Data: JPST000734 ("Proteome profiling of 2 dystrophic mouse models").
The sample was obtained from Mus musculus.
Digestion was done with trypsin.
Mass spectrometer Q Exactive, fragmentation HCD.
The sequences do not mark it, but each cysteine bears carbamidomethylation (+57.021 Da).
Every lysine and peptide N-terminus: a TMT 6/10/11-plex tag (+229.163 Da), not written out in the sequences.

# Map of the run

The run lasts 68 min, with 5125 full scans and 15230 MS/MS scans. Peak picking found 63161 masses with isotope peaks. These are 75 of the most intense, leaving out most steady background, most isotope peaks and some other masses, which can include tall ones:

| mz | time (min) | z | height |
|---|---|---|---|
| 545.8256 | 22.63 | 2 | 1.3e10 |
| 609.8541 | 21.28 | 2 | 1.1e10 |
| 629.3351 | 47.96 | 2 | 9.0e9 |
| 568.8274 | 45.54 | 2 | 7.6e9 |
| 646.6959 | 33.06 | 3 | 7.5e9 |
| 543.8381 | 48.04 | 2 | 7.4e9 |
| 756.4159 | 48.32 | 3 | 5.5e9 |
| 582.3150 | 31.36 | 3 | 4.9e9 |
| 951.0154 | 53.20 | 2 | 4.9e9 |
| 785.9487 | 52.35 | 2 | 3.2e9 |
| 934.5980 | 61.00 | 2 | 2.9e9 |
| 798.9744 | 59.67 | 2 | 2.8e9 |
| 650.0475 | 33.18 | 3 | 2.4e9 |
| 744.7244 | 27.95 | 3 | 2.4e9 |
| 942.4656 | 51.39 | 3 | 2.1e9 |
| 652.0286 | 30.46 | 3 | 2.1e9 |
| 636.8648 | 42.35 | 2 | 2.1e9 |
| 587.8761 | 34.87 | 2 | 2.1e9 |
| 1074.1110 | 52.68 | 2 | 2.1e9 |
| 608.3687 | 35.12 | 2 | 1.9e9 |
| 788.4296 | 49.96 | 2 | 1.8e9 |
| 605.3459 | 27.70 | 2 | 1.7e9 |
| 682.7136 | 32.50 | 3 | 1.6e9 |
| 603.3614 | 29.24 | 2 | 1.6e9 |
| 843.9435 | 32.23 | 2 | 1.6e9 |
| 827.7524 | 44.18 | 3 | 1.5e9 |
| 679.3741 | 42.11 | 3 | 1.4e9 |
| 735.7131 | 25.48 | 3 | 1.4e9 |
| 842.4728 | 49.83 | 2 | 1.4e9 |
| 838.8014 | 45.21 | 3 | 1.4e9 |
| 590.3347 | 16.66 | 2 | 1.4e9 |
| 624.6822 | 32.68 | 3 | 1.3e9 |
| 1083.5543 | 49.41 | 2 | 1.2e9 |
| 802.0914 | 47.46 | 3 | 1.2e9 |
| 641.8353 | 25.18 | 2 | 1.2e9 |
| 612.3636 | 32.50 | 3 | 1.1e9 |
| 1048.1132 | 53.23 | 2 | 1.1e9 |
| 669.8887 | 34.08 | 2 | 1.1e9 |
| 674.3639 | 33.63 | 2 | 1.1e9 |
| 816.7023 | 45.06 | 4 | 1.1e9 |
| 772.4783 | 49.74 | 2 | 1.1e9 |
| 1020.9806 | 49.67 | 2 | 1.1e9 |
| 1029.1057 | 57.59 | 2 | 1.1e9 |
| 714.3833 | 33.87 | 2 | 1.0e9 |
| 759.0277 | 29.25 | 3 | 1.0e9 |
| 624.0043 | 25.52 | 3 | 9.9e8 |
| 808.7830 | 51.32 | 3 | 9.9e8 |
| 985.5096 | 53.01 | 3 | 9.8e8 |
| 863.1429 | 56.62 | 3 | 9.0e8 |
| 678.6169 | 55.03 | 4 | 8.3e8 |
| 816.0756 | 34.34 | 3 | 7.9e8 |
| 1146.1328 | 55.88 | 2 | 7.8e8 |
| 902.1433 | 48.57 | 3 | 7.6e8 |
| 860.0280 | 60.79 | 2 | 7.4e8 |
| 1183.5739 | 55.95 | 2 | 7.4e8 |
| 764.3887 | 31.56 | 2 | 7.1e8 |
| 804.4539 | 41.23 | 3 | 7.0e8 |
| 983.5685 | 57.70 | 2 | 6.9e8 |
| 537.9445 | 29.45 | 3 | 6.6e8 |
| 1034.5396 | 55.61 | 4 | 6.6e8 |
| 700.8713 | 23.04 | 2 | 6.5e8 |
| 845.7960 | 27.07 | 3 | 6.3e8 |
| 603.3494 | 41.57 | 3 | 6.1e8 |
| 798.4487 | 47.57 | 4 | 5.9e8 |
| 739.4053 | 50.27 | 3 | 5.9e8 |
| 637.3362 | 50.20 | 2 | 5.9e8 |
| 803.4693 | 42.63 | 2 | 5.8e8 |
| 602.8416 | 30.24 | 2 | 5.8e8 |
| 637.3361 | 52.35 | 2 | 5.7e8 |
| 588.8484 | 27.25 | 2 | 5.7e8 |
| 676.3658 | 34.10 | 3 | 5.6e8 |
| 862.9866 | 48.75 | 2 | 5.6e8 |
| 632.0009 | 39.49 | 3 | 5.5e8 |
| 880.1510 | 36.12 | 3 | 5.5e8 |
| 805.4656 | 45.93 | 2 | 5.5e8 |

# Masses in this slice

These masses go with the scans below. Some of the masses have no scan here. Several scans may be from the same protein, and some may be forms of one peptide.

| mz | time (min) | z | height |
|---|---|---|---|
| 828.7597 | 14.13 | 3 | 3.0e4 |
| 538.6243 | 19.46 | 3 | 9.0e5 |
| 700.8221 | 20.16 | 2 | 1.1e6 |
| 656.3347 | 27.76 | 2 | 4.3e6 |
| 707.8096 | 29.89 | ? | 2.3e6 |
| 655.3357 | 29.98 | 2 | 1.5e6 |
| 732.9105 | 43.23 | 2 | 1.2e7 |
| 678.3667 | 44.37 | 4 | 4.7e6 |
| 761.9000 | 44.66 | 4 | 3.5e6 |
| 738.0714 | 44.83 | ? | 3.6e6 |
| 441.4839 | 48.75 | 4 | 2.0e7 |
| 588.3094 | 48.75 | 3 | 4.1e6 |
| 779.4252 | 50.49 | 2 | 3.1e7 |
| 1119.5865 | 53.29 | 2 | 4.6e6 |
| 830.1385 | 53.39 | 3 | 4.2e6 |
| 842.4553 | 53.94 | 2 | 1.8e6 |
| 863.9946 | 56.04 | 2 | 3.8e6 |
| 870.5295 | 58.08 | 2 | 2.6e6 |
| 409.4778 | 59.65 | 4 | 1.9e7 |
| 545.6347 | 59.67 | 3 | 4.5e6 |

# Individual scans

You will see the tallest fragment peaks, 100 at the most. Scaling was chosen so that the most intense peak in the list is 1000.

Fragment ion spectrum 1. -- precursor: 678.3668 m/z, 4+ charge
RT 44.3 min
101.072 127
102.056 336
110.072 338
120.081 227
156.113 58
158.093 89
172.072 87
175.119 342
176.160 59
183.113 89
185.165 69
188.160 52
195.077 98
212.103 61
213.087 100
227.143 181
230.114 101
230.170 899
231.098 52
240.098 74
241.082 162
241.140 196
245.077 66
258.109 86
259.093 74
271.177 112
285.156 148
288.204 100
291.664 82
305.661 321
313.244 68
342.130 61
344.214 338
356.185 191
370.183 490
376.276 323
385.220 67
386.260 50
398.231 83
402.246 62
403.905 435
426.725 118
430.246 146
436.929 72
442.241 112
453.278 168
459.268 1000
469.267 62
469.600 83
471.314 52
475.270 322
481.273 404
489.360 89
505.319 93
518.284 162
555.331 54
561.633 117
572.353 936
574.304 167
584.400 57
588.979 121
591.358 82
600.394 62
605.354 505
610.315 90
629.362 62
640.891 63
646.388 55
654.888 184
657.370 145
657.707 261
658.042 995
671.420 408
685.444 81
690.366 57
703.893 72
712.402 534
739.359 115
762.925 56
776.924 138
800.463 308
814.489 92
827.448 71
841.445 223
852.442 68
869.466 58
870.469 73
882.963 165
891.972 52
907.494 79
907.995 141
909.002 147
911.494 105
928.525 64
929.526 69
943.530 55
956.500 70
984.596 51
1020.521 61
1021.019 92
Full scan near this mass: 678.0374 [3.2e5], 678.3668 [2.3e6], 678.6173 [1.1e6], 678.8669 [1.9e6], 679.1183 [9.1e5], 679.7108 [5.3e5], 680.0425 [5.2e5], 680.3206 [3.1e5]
Assignment: NHEELKVDEETQEVLGNLR
Assignment confidence: confident, 99%
Protein: 45 kDa calcium-binding protein (Sdf4, Q61112)
What each peak is: 459.268 (y4+), 658.042 (y15+++), 572.353 (y5+), 230.170 (whole tag), 712.402 (b8++), 605.354 (b6++), 370.183 (b4++), 403.905 (b6+++), 671.420 (y6+), 481.273 (b2+), 175.119 (y1+), 344.214 (b1+), 110.072 (imm H), 102.056 (imm E), 475.270 (b8+++), 305.661 (b3++), 800.463 (y7+), 841.445 (b10++), 241.140 (b2++), 654.888 (b7++), 453.278 (a2+), 882.963 (b11-H2O++), 518.284 (b9+++), 241.082 (internal EE-H2O), 285.156 (internal LGN), 776.924 (b9++), 101.072 (imm Q), 426.725 (b5++), 739.359 (b4+), 271.177 (y2-NH3+), 442.241 (y4-NH3+), 911.494 (y8-NH3+), 230.114 (internal TQ), 288.204 (y2+), 213.087 (internal ET-H2O), 1021.019 (b13++ isotope), 610.315 (b3+), 158.093 (y1-NH3+), 172.072 (internal GN), 258.109 (internal QE), 685.444 (internal LKVD), 240.098 (internal QE-H2O), 259.093 (internal EE), 436.929 (b7+++), 703.893 (b8-NH3++), 929.526 (y8+ isotope), 852.442 (b5+), 385.220 (y3-NH3+), 245.077 (internal DE), 928.525 (y8+), 402.246 (y3+), 600.394 (internal ELK), 1020.521 (b13++), 212.103 (internal TQ-H2O), 555.331 (y5-NH3+), 891.972 (b11++), 231.098 (internal ET)

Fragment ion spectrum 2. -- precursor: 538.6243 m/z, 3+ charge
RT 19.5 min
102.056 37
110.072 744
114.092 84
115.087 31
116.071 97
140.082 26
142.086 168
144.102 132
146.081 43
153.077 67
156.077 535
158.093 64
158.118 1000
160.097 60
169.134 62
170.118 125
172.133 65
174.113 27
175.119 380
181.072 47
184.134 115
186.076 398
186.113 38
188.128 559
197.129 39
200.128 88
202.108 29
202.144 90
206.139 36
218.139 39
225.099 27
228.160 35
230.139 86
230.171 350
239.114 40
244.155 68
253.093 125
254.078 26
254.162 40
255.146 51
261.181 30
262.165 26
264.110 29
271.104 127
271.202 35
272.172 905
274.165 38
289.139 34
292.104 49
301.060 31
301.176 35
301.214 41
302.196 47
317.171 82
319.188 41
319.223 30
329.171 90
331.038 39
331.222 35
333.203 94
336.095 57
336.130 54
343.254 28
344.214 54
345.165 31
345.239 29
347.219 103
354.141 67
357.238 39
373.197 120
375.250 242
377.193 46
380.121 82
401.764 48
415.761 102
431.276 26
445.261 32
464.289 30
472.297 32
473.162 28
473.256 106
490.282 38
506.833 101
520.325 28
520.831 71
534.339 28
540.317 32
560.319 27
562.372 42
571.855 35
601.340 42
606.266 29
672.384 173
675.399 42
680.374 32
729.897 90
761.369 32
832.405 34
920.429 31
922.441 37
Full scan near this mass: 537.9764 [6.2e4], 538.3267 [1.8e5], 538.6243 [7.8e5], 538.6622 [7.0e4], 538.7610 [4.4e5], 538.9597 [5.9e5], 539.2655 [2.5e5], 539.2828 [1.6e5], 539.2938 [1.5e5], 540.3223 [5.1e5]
Assignment: NEKPLTSDDH
Assignment confidence: confident, 99%
Protein: Myomesin-1 (Myom1, Q62234)
What each peak is: 110.072 (imm H), 156.077 (y1+), 230.171 (whole tag), 672.384 (b8++), 271.104 (y2+), 253.093 (y2-H2O+), 473.256 (b2+), 415.761 (b3++), 729.897 (b9++), 520.831 (b5++), 344.214 (b1+), 102.056 (imm E), 445.261 (a2+), 464.289 (b4++), 473.162 (y4+)

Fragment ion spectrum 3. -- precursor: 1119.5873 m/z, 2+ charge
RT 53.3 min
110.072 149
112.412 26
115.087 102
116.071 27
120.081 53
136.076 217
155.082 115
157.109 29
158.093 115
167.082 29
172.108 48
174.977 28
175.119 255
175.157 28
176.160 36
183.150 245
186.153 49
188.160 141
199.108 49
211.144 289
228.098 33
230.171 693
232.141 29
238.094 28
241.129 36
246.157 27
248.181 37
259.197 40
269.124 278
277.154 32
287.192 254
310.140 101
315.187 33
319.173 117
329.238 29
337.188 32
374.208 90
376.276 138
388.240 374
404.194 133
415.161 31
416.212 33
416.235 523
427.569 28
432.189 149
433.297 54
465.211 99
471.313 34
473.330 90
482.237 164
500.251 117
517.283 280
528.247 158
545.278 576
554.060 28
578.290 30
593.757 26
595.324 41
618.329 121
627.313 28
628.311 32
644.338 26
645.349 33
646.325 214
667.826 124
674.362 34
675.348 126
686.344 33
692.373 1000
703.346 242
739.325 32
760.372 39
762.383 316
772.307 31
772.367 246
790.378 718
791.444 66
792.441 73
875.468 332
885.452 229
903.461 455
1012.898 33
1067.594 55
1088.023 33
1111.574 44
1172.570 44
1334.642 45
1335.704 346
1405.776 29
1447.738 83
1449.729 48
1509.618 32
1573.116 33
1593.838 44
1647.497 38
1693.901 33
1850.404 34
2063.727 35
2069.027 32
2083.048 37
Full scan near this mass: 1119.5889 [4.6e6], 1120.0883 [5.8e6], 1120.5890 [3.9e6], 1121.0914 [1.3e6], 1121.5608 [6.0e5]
Assignment: GEETGSLPGNYLVPIYSGR
Assignment confidence: confident, 99%
Protein: Myomesin-1 (Myom1, Q62234)
What each peak is: 692.373 (y6+), 790.378 (b6+), 230.171 (whole tag), 545.278 (b3+), 416.235 (b2+), 903.461 (b7+), 388.240 (a2+), 1335.704 (y12+), 875.468 (a7+), 762.383 (a6+), 211.144 (internal LP), 517.283 (a3+), 269.124 (internal PGN), 175.119 (y1+), 287.192 (b1+), 772.367 (b6-H2O+), 183.150 (internal LP-CO), 703.346 (b5+), 885.452 (b7-H2O+), 136.076 (imm Y), 646.325 (b4+), 482.237 (y4+), 432.189 (internal PGNY), 675.348 (y6-NH3+), 618.329 (a4+), 319.173 (y3+), 155.082 (internal PG), 158.093 (y1-NH3+), 465.211 (y4-NH3+), 374.208 (internal PIY), 1447.738 (b12+), 791.444 (y7+), 1067.594 (y9+), 1334.642 (b11+), 595.324 (y5+), 259.197 (a1+), 674.362 (y6-H2O+), 1693.901 (y16+), 628.311 (b4-H2O+), 277.154 (internal YL), 578.290 (y5-NH3+), 232.141 (y2+), 157.109 (y1-H2O+), 644.338 (internal PGNYLV)

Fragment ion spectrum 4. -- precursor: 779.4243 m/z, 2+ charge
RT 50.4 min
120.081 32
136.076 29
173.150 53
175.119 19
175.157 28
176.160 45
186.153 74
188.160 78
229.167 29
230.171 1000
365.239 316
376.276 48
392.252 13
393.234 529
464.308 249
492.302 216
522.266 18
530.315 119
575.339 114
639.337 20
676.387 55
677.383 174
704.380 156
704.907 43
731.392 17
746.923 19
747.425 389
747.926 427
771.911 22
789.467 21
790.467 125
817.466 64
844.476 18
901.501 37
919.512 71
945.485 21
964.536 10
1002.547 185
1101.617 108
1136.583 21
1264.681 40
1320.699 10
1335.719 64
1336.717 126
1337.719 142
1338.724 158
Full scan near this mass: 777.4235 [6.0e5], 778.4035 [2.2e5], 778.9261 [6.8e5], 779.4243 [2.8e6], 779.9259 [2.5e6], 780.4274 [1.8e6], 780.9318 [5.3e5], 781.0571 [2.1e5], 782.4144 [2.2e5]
Assignment: YVM(+15.99)ELFD(-18.01)GK
Assignment confidence: probable, 90%
Protein: Myomesin-1 (Myom1, Q62234)
What each peak is: 230.171 (whole tag), 393.234 (b1+), 747.926 (p-CH4SO++ isotope), 747.425 (p-CH4SO++), 365.239 (a1+), 464.308 (a2+), 492.302 (b2+), 1002.547 (y7-CH4SO+), 677.383 (y4+), 704.380 (b4-CH4SO+), 790.467 (y5+), 530.315 (y3+), 575.339 (b3-CH4SO+), 1101.617 (y8-CH4SO+), 919.512 (y6+), 817.466 (b5-CH4SO+), 376.276 (y1+), 901.501 (y6-H2O+), 120.081 (imm F), 136.076 (imm Y), 639.337 (b3+), 964.536 (b6-CH4SO+)

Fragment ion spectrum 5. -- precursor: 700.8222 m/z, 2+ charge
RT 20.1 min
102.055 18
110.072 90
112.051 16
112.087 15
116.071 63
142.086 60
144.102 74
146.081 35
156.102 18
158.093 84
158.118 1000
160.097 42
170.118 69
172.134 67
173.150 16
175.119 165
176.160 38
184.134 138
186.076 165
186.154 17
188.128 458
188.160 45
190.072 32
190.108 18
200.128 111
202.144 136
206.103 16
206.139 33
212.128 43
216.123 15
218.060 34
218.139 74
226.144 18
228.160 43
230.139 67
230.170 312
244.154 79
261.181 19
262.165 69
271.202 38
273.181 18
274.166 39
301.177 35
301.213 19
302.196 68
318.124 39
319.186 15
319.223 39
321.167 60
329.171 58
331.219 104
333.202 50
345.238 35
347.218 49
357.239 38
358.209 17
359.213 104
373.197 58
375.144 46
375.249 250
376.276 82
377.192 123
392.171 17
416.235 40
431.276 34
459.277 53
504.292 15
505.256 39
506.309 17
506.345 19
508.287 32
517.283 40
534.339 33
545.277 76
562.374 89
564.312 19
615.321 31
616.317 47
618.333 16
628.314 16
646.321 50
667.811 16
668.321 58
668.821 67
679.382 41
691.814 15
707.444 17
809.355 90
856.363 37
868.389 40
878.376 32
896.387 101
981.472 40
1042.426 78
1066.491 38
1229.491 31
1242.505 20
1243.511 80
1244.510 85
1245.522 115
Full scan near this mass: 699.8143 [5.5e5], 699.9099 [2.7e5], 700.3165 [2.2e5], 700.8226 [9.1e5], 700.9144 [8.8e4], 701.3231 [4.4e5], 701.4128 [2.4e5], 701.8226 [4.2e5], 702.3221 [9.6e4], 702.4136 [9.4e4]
Assignment: EGETM(+31.99)SLGCR
Assignment confidence: probable, 90%
Protein: Myomesin-1 (Myom1, Q62234)
What each peak is: 230.170 (whole tag), 175.119 (y1+), 359.213 (b1+), 331.219 (a1+), 896.387 (b6+), 809.355 (b5+), 158.093 (y1-NH3+), 1042.426 (y9+), 545.277 (b3+), 646.321 (b4+), 375.144 (y3-NH3+), 517.283 (a3+), 868.389 (a6+), 416.235 (b2+), 505.256 (y4+), 318.124 (y2-NH3+), 1066.491 (b8+), 856.363 (y7+), 878.376 (b6-H2O+), 102.055 (imm E), 392.171 (y3+), 628.314 (b4-H2O+), 618.333 (a4+), 112.087 (imm R-NH3), 691.814 (p-H2O++)

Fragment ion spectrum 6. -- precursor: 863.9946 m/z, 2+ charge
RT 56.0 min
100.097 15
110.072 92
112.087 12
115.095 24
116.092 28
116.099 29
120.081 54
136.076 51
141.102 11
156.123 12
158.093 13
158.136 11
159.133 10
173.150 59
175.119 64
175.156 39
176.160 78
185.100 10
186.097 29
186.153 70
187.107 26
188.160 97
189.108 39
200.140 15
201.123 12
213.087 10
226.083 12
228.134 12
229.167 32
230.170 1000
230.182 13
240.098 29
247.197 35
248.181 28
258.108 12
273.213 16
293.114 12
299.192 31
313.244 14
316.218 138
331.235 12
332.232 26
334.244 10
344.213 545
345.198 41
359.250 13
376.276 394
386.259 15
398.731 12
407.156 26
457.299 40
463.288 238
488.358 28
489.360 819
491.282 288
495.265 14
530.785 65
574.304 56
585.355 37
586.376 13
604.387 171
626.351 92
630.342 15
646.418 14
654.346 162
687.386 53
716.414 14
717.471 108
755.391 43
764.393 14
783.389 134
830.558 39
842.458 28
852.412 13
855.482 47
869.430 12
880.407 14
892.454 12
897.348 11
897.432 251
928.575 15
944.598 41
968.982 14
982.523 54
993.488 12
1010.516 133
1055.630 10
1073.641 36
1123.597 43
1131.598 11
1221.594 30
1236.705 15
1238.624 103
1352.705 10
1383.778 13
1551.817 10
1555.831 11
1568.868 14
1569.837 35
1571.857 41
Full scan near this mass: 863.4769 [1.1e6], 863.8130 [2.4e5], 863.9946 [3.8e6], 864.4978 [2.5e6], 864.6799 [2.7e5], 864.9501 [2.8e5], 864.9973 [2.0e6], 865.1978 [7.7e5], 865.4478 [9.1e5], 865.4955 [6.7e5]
Assignment: NFYENLIDLK
Assignment confidence: confident, 99%
Protein: Regulator of nonsense transcripts 2 (Upf2, A2AT37)
What each peak is: 230.170 (whole tag), 489.360 (y2+), 344.213 (b1+), 376.276 (y1+), 491.282 (b2+), 897.432 (b5+), 463.288 (a2+), 604.387 (y3+), 654.346 (b3+), 316.218 (a1+), 783.389 (b4+), 1010.516 (b6+), 717.471 (y4+), 1238.624 (b8+), 626.351 (a3+), 120.081 (imm F), 982.523 (a6+), 136.076 (imm Y), 855.482 (p-NH3++), 755.391 (a4+), 1123.597 (b7+), 944.598 (y6+), 830.558 (y5+), 1073.641 (y7+), 1221.594 (b8-NH3+), 407.156 (internal YEN), 200.140 (internal NL-CO), 1236.705 (y8+), 880.407 (b5-NH3+), 1383.778 (y9+), 359.250 (y1-NH3+), 586.376 (y3-H2O+), 228.134 (internal NL), 293.114 (internal YE), 869.430 (a5+), 993.488 (b6-NH3+), 1055.630 (y7-H2O+)

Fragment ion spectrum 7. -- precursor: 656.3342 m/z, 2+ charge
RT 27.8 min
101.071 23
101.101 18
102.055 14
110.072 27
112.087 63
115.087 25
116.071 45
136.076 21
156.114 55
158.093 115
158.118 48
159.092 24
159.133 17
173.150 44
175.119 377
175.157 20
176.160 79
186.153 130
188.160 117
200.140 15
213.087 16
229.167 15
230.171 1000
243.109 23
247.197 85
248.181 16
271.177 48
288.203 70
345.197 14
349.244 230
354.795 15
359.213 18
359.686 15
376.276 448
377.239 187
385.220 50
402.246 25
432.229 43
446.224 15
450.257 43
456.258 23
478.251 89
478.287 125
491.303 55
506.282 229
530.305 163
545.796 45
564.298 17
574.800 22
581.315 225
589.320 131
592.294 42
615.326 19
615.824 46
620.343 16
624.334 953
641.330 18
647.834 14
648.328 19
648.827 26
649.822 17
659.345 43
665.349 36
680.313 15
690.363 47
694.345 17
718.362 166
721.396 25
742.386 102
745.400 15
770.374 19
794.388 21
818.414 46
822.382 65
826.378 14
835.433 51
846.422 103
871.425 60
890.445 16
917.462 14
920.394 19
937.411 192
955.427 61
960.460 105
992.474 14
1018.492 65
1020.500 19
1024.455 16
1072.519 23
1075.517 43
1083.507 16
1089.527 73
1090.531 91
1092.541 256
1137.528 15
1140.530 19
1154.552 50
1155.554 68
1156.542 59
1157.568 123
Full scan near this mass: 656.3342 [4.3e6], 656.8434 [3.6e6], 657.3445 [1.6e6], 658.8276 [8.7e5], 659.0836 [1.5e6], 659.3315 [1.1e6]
Assignment: FEM(+15.99)EQNLR
Assignment confidence: confident, 99%
Protein: Keratin, type I cytoskeletal 9 (KRT9, P35527, Homo sapiens) (or a close relative), a common contaminant
What each peak is: 230.171 (whole tag), 624.334 (p-CH4SO++), 175.119 (y1+), 349.244 (a1+), 506.282 (b2+), 377.239 (b1+), 718.362 (b4-CH4SO+), 530.305 (y4+), 589.320 (b3-CH4SO+), 478.287 (a2+), 158.093 (y1-NH3+), 960.460 (b6-CH4SO+), 846.422 (b5-CH4SO+), 742.386 (y6-CH4SO+), 288.203 (y2+), 112.087 (imm R-NH3), 871.425 (y7-CH4SO+), 385.220 (y3-NH3+), 271.177 (y2-NH3+), 659.345 (y5+), 402.246 (y3+), 101.071 (imm Q), 1024.455 (b6+), 102.055 (imm E)

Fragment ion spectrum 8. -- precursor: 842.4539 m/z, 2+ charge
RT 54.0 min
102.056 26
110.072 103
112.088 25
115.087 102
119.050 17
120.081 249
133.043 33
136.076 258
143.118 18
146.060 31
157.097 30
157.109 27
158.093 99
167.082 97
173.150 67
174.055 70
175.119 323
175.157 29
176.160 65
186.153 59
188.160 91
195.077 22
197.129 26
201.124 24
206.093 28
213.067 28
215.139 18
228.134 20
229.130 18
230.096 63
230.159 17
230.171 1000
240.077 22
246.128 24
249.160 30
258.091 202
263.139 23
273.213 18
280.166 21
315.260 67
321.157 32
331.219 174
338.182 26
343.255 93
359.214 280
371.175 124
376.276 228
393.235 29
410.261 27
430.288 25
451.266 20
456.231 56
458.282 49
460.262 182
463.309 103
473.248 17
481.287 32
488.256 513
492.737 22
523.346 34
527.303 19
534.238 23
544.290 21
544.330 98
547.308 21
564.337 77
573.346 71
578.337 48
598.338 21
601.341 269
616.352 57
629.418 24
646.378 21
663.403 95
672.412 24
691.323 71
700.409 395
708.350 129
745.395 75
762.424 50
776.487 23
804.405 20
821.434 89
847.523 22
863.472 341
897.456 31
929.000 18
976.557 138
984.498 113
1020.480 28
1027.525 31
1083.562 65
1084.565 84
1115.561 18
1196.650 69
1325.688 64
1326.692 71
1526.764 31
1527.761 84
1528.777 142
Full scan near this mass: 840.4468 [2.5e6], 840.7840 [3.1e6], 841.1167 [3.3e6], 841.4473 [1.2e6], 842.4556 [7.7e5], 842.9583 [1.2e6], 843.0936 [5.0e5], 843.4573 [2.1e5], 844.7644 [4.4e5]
Assignment: EEIVYLPCIYR
Assignment confidence: confident, 99%
Protein: Selenium-binding protein 2 (Selenbp2, Q63836) (or a close relative)
What each peak is: 230.171 (whole tag), 488.256 (b2+), 700.409 (b4+), 863.472 (b5+), 175.119 (y1+), 359.214 (b1+), 601.341 (b3+), 136.076 (imm Y), 258.091 (internal PC), 460.262 (a2+), 331.219 (a1+), 976.557 (b6+), 708.350 (y5+), 371.175 (internal LPC), 984.498 (y7+), 158.093 (y1-NH3+), 821.434 (y6+), 1084.565 (y8+ isotope), 573.346 (a3+), 1326.692 (y10+ isotope), 691.323 (y5-NH3+), 1196.650 (y9+), 1083.562 (y8+), 1325.688 (y10+), 230.096 (internal PC-CO), 133.043 (imm C(cam)), 321.157 (y2-NH3+), 157.109 (y1-H2O+), 102.056 (imm E), 338.182 (y2+), 112.088 (imm R-NH3), 672.412 (a4+), 534.238 (internal YLPC), 263.139 (internal VY), 451.266 (y3+), 804.405 (y6-NH3+)

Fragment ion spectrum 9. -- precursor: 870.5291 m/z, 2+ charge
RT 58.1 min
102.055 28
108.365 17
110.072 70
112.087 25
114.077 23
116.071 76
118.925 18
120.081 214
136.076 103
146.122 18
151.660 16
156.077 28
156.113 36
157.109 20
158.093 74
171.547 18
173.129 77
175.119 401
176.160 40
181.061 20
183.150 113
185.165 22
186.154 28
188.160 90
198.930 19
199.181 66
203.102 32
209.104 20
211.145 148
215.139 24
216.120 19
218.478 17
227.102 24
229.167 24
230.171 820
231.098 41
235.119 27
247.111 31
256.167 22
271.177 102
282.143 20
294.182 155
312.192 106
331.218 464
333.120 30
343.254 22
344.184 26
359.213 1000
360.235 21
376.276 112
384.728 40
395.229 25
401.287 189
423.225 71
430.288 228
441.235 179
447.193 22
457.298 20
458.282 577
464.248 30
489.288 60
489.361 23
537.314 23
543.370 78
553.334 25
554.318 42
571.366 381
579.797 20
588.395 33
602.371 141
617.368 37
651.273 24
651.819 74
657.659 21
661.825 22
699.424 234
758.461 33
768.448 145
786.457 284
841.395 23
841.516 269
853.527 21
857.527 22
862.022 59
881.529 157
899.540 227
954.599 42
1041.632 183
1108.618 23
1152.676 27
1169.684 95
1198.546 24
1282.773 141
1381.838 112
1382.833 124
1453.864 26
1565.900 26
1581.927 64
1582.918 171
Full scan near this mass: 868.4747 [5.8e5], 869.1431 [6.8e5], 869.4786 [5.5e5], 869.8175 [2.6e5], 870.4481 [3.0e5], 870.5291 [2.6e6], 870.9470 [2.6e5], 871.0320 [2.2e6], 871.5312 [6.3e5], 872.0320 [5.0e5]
Assignment: EVLQSLPLTEIIR
Assignment confidence: confident, 99%
Protein: Signal transducer and activator of transcription 2 (Stat2, Q9WVL2)
What each peak is: 359.213 (b1+), 230.171 (whole tag), 458.282 (b2+), 331.218 (a1+), 175.119 (y1+), 571.366 (b3+), 786.457 (b5+), 841.516 (y7+), 699.424 (b4+), 430.288 (a2+), 899.540 (b6+), 401.287 (y3+), 1041.632 (y9+), 441.235 (internal PLTE), 881.529 (b6-H2O+), 294.182 (internal PLT-H2O), 211.145 (internal LP), 768.448 (b5-H2O+), 1282.773 (y11+), 1382.833 (y12+ isotope), 183.150 (internal LP-CO), 1381.838 (y12+), 312.192 (internal PLT), 271.177 (y2-NH3+), 1169.684 (y10+), 543.370 (a3+), 158.093 (y1-NH3+), 862.022 (p-NH3++), 954.599 (y8+), 554.318 (internal PLTEI), 231.098 (internal TE), 758.461 (a5+), 203.102 (internal TE-CO), 102.055 (imm E), 344.184 (internal LTE), 112.087 (imm R-NH3), 215.139 (internal LT), 157.109 (y1-H2O+)

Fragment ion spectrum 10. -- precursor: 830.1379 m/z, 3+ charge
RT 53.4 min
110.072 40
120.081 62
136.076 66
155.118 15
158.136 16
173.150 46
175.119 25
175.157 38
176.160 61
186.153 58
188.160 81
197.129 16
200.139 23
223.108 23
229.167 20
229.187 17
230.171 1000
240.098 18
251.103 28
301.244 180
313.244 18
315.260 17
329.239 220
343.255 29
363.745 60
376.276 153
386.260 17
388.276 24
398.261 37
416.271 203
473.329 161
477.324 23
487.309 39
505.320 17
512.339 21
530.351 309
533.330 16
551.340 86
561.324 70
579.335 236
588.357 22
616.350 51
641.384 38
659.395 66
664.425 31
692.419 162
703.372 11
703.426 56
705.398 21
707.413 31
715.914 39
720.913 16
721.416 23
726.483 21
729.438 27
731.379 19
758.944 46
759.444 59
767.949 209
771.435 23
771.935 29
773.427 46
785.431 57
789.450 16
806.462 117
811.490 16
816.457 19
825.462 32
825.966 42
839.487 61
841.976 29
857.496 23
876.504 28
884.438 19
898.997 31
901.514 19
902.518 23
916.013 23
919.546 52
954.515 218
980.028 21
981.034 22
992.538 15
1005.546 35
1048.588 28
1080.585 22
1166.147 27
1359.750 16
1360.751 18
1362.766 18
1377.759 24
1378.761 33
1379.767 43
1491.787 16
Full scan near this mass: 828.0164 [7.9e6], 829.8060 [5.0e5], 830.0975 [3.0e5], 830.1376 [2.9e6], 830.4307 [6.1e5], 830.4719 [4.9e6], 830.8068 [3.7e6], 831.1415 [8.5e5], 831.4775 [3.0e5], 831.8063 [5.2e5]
Assignment: VSYIFN(+0.98)EKEIFEGPK
Assignment confidence: confident, 99%
Protein: Myomesin-1 (Myom1, Q62234)
What each peak is: 230.171 (whole tag), 530.351 (y3+), 579.335 (b3+), 329.239 (b1+), 954.515 (b6+), 767.949 (y9++), 416.271 (b2+), 301.244 (a1+), 692.419 (b4+), 473.329 (y2+), 376.276 (y1+), 806.462 (y5+), 551.340 (a3+), 561.324 (b3-H2O+), 659.395 (y4+), 136.076 (imm Y), 120.081 (imm F), 839.487 (b5+), 759.444 (y9-H2O++ isotope), 785.431 (b9++), 703.426 (y8++), 919.546 (y6+), 616.350 (internal EKE), 758.944 (y9-H2O++), 825.966 (y10++ isotope), 487.309 (internal EK), 641.384 (y4-H2O+), 398.261 (b2-H2O+), 825.462 (y10++), 898.997 (y11++), 664.425 (a4+), 841.976 (b10++), 1048.588 (y7+), 251.103 (internal SY), 729.438 (internal EKEI), 388.276 (a2+), 721.416 (b8++ isotope), 902.518 (y6-NH3+), 223.108 (internal SY-CO), 1080.585 (y14++), 980.028 (b12++), 512.339 (y3-H2O+), 816.457 (y10-H2O++), 731.379 (internal N(+0.98)EKE), 811.490 (a5+), 720.913 (b8++)

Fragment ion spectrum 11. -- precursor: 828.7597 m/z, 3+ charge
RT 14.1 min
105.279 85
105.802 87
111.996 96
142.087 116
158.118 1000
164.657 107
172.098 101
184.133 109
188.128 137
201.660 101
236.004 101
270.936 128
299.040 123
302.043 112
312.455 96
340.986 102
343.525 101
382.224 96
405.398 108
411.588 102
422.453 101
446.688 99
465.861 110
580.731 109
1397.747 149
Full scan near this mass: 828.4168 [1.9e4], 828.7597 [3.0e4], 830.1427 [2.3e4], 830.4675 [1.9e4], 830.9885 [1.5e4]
Assignment: unidentified

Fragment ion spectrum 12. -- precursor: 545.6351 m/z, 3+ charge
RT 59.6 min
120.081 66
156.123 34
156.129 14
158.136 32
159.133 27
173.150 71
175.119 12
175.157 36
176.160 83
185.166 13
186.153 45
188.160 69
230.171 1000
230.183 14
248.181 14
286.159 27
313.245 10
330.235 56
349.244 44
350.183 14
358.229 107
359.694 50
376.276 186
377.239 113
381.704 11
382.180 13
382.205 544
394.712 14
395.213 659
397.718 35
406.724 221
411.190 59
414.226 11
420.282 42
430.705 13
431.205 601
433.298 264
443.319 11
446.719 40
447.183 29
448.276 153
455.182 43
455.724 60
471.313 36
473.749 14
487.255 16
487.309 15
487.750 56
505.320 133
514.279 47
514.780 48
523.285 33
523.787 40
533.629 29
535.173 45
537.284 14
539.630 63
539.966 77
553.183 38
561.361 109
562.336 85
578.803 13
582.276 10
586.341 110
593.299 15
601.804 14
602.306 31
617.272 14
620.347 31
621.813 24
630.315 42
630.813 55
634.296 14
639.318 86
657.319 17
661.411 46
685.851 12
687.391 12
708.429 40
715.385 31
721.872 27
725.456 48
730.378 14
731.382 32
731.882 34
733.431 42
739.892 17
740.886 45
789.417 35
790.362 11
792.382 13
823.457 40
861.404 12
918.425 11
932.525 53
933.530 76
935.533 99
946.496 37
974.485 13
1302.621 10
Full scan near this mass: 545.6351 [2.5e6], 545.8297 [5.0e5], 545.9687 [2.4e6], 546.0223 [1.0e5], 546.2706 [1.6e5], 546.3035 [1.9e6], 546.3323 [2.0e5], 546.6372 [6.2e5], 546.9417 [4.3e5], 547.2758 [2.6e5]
Assignment: FALFDLVEGK with a calcium ion in place of two protons (+37.947 Da); the site is not settled
Assignment confidence: probable, 90%
Protein: Myomesin-1 (Myom1, Q62234)
What each peak is: 230.171 (whole tag), 433.298 (y2+), 376.276 (y1+), 448.276 (b2+), 377.239 (b1+), 561.361 (b3+), 562.336 (y3+), 539.966 (p-H2O+++ isotope), 120.081 (imm F), 539.630 (p-H2O+++), 455.724 (y6-NH3++), 661.411 (y4+), 349.244 (a1+), 420.282 (a2+), 708.429 (b4+), 946.496 (a6+), 974.485 (b6+), 861.404 (b5+)

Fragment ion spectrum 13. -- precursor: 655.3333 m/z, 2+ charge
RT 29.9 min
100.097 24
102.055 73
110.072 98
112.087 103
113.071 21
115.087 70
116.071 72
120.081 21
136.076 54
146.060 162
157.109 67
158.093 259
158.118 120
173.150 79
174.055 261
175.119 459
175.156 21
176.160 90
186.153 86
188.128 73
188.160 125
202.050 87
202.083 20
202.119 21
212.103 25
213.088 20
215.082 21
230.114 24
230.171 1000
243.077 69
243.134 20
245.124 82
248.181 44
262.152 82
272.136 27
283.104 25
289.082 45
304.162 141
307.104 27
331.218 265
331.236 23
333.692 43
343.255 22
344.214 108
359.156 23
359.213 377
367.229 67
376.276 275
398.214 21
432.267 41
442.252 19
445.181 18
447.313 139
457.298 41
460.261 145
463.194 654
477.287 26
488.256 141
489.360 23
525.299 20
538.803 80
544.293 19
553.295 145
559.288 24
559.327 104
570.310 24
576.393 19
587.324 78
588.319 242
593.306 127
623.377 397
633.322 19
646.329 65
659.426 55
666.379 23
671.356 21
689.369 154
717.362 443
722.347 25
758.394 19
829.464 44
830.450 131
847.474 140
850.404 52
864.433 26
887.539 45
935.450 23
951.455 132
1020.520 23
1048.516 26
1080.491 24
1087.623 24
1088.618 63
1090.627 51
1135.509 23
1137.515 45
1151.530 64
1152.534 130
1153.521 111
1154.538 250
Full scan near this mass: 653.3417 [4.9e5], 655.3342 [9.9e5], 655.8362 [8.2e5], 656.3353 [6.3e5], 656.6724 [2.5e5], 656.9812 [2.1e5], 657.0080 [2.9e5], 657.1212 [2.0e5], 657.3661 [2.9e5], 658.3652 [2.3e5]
Assignment: ETQELW(+31.99)SR
Assignment confidence: probable, 90%
Protein: Fructosamine-3-kinase (Fn3k, Q9ER35)
What each peak is: 230.171 (whole tag), 463.194 (y3-NH3+), 175.119 (y1+), 717.362 (b4+), 359.213 (b1+), 331.218 (a1+), 158.093 (y1-NH3+), 588.319 (b3+), 689.369 (a4+), 460.261 (b2+), 951.455 (y7+), 830.450 (b5+), 593.306 (y4+), 112.087 (imm R-NH3), 245.124 (y2-NH3+), 262.152 (y2+), 102.055 (imm E), 157.109 (y1-H2O+), 646.329 (p-H2O++), 850.404 (y6+), 432.267 (a2+), 1048.516 (b6+), 722.347 (y5+), 570.310 (b3-H2O+), 1020.520 (a6+), 359.156 (internal TQE), 442.252 (b2-H2O+)

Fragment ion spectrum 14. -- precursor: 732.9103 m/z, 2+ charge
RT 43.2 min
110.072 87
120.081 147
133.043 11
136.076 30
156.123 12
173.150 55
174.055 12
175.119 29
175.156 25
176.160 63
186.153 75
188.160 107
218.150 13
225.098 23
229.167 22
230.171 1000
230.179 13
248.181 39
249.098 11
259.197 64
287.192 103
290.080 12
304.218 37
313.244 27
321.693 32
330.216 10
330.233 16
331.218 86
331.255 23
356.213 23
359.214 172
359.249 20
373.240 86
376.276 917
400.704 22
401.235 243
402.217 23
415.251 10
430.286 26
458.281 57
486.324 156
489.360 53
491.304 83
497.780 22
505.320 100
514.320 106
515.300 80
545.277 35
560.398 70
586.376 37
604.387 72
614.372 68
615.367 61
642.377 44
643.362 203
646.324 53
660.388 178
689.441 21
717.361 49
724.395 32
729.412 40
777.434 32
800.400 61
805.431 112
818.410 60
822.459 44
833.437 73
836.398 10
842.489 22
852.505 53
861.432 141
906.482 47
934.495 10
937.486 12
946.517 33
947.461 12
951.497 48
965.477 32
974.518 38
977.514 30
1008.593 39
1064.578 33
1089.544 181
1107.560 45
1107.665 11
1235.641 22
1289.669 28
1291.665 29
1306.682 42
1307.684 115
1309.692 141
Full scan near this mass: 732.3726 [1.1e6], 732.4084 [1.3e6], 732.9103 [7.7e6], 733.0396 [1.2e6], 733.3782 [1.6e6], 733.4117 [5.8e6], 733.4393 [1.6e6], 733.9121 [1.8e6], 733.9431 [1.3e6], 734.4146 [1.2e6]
Assignment: GNLEW(+31.99)LDK
Assignment confidence: probable, 90%
Protein: Vacuolar protein-sorting-associated protein 25 (Vps25, Q9CQ80)
What each peak is: 230.171 (whole tag), 376.276 (y1+), 401.235 (b2+), 643.362 (b4+), 1089.544 (b7+), 486.324 (a3+), 861.432 (b5+), 805.431 (y4-NH3+), 514.320 (b3+), 287.192 (b1+), 373.240 (a2+), 491.304 (y2+), 833.437 (a5+), 604.387 (y3+), 259.197 (a1+), 615.367 (a4+), 951.497 (y5+), 822.459 (y4+), 974.518 (b6+), 586.376 (y3-H2O+), 1064.578 (y6+), 946.517 (a6+), 724.395 (p-NH3++), 359.249 (y1-NH3+)

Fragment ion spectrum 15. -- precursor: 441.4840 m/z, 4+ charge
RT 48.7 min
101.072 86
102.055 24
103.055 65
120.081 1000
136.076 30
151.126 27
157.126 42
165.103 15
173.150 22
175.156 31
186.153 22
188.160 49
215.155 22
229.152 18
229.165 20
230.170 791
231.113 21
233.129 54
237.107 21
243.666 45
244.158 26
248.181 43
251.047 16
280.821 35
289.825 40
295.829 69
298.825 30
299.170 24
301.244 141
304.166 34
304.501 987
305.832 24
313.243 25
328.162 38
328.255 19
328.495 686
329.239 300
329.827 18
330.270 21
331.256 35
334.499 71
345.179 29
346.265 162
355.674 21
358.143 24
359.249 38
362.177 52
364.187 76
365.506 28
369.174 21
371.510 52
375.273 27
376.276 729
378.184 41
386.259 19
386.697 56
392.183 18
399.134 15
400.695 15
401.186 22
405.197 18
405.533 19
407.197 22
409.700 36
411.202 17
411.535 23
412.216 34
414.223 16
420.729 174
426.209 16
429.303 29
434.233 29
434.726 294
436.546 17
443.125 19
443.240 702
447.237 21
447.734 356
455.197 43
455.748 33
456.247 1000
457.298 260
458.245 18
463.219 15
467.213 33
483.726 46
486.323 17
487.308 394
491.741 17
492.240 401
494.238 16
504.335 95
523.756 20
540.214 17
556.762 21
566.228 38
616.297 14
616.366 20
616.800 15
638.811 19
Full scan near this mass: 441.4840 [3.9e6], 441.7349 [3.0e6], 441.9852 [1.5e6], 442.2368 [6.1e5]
Assignment: VQPYLDEFQK and a calcium ion in place of two protons (+37.947 Da), position not fixed by the fragments
Assignment confidence: probable, 90%
Protein: Apolipoprotein A-I (Apoa1, Q00623)
What each peak is: 120.081 (imm F), 230.170 (whole tag), 376.276 (y1+), 487.308 (y2-NH3+), 329.239 (b1+), 457.298 (b2+), 301.244 (a1+), 504.335 (y2+), 101.072 (imm Q), 359.249 (y1-NH3+), 409.700 (y4++), 467.213 (y5++), 136.076 (imm Y), 429.303 (a2+), 244.158 (y2-NH3++), 401.186 (y4-NH3++), 523.756 (y6++), 443.125 (internal E(+37.95)FQ), 392.183 (internal YLD), 486.323 (y2-H2O+), 400.695 (y4-H2O++)

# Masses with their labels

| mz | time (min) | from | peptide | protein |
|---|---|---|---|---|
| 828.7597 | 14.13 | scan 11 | not assigned | - |
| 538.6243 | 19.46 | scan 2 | NEKPLTSDDH | Myom1 |
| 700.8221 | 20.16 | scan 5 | EGETM(+31.99)SLGCR | Myom1 |
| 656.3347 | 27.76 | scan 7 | FEM(+15.99)EQNLR | KRT9 of Homo sapiens (or a close relative), a contaminant |
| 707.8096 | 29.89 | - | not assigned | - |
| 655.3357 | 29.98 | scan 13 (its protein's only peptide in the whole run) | ETQELW(+31.99)SR | Fn3k (rests on one peptide) |
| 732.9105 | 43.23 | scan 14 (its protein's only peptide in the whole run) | GNLEW(+31.99)LDK | Vps25 (rests on one peptide) |
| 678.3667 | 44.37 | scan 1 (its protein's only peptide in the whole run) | NHEELKVDEETQEVLGNLR | Sdf4 (rests on one peptide) |
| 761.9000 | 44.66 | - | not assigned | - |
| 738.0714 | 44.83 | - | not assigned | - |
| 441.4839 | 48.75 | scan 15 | VQPYLDEFQK with a calcium ion in place of two protons (+37.947 Da); the site is not settled | Apoa1 |
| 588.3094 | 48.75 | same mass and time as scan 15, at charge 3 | VQPYLDEFQK with a calcium ion in place of two protons (+37.947 Da); the site is not settled | Apoa1 |
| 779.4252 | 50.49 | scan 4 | YVM(+15.99)ELFD(-18.01)GK | Myom1 |
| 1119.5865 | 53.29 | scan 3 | GEETGSLPGNYLVPIYSGR | Myom1 |
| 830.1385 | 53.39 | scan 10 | VSYIFN(+0.98)EKEIFEGPK | Myom1 |
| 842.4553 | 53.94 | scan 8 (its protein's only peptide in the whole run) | EEIVYLPCIYR | Selenbp2 (or a close relative) (rests on one peptide) |
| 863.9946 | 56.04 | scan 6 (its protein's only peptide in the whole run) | NFYENLIDLK | Upf2 (rests on one peptide) |
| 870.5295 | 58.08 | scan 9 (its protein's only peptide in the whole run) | EVLQSLPLTEIIR | Stat2 (rests on one peptide) |
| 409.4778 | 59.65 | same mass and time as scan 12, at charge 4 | FALFDLVEGK with a calcium ion in place of two protons (+37.947 Da) (unlocalised) | Myom1 |
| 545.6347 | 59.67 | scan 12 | FALFDLVEGK + a calcium ion in place of two protons (+37.947 Da) (site open) | Myom1 |

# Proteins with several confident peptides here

- Scans 2, 3, 4, 5, 10 and 12: 6 peptides of Myomesin-1 (Myom1, Q62234). These scans cover residues 137-155, 398-407, 677-686, 1257-1271, 1511-1519 and 1591-1600 of its 1667 residues.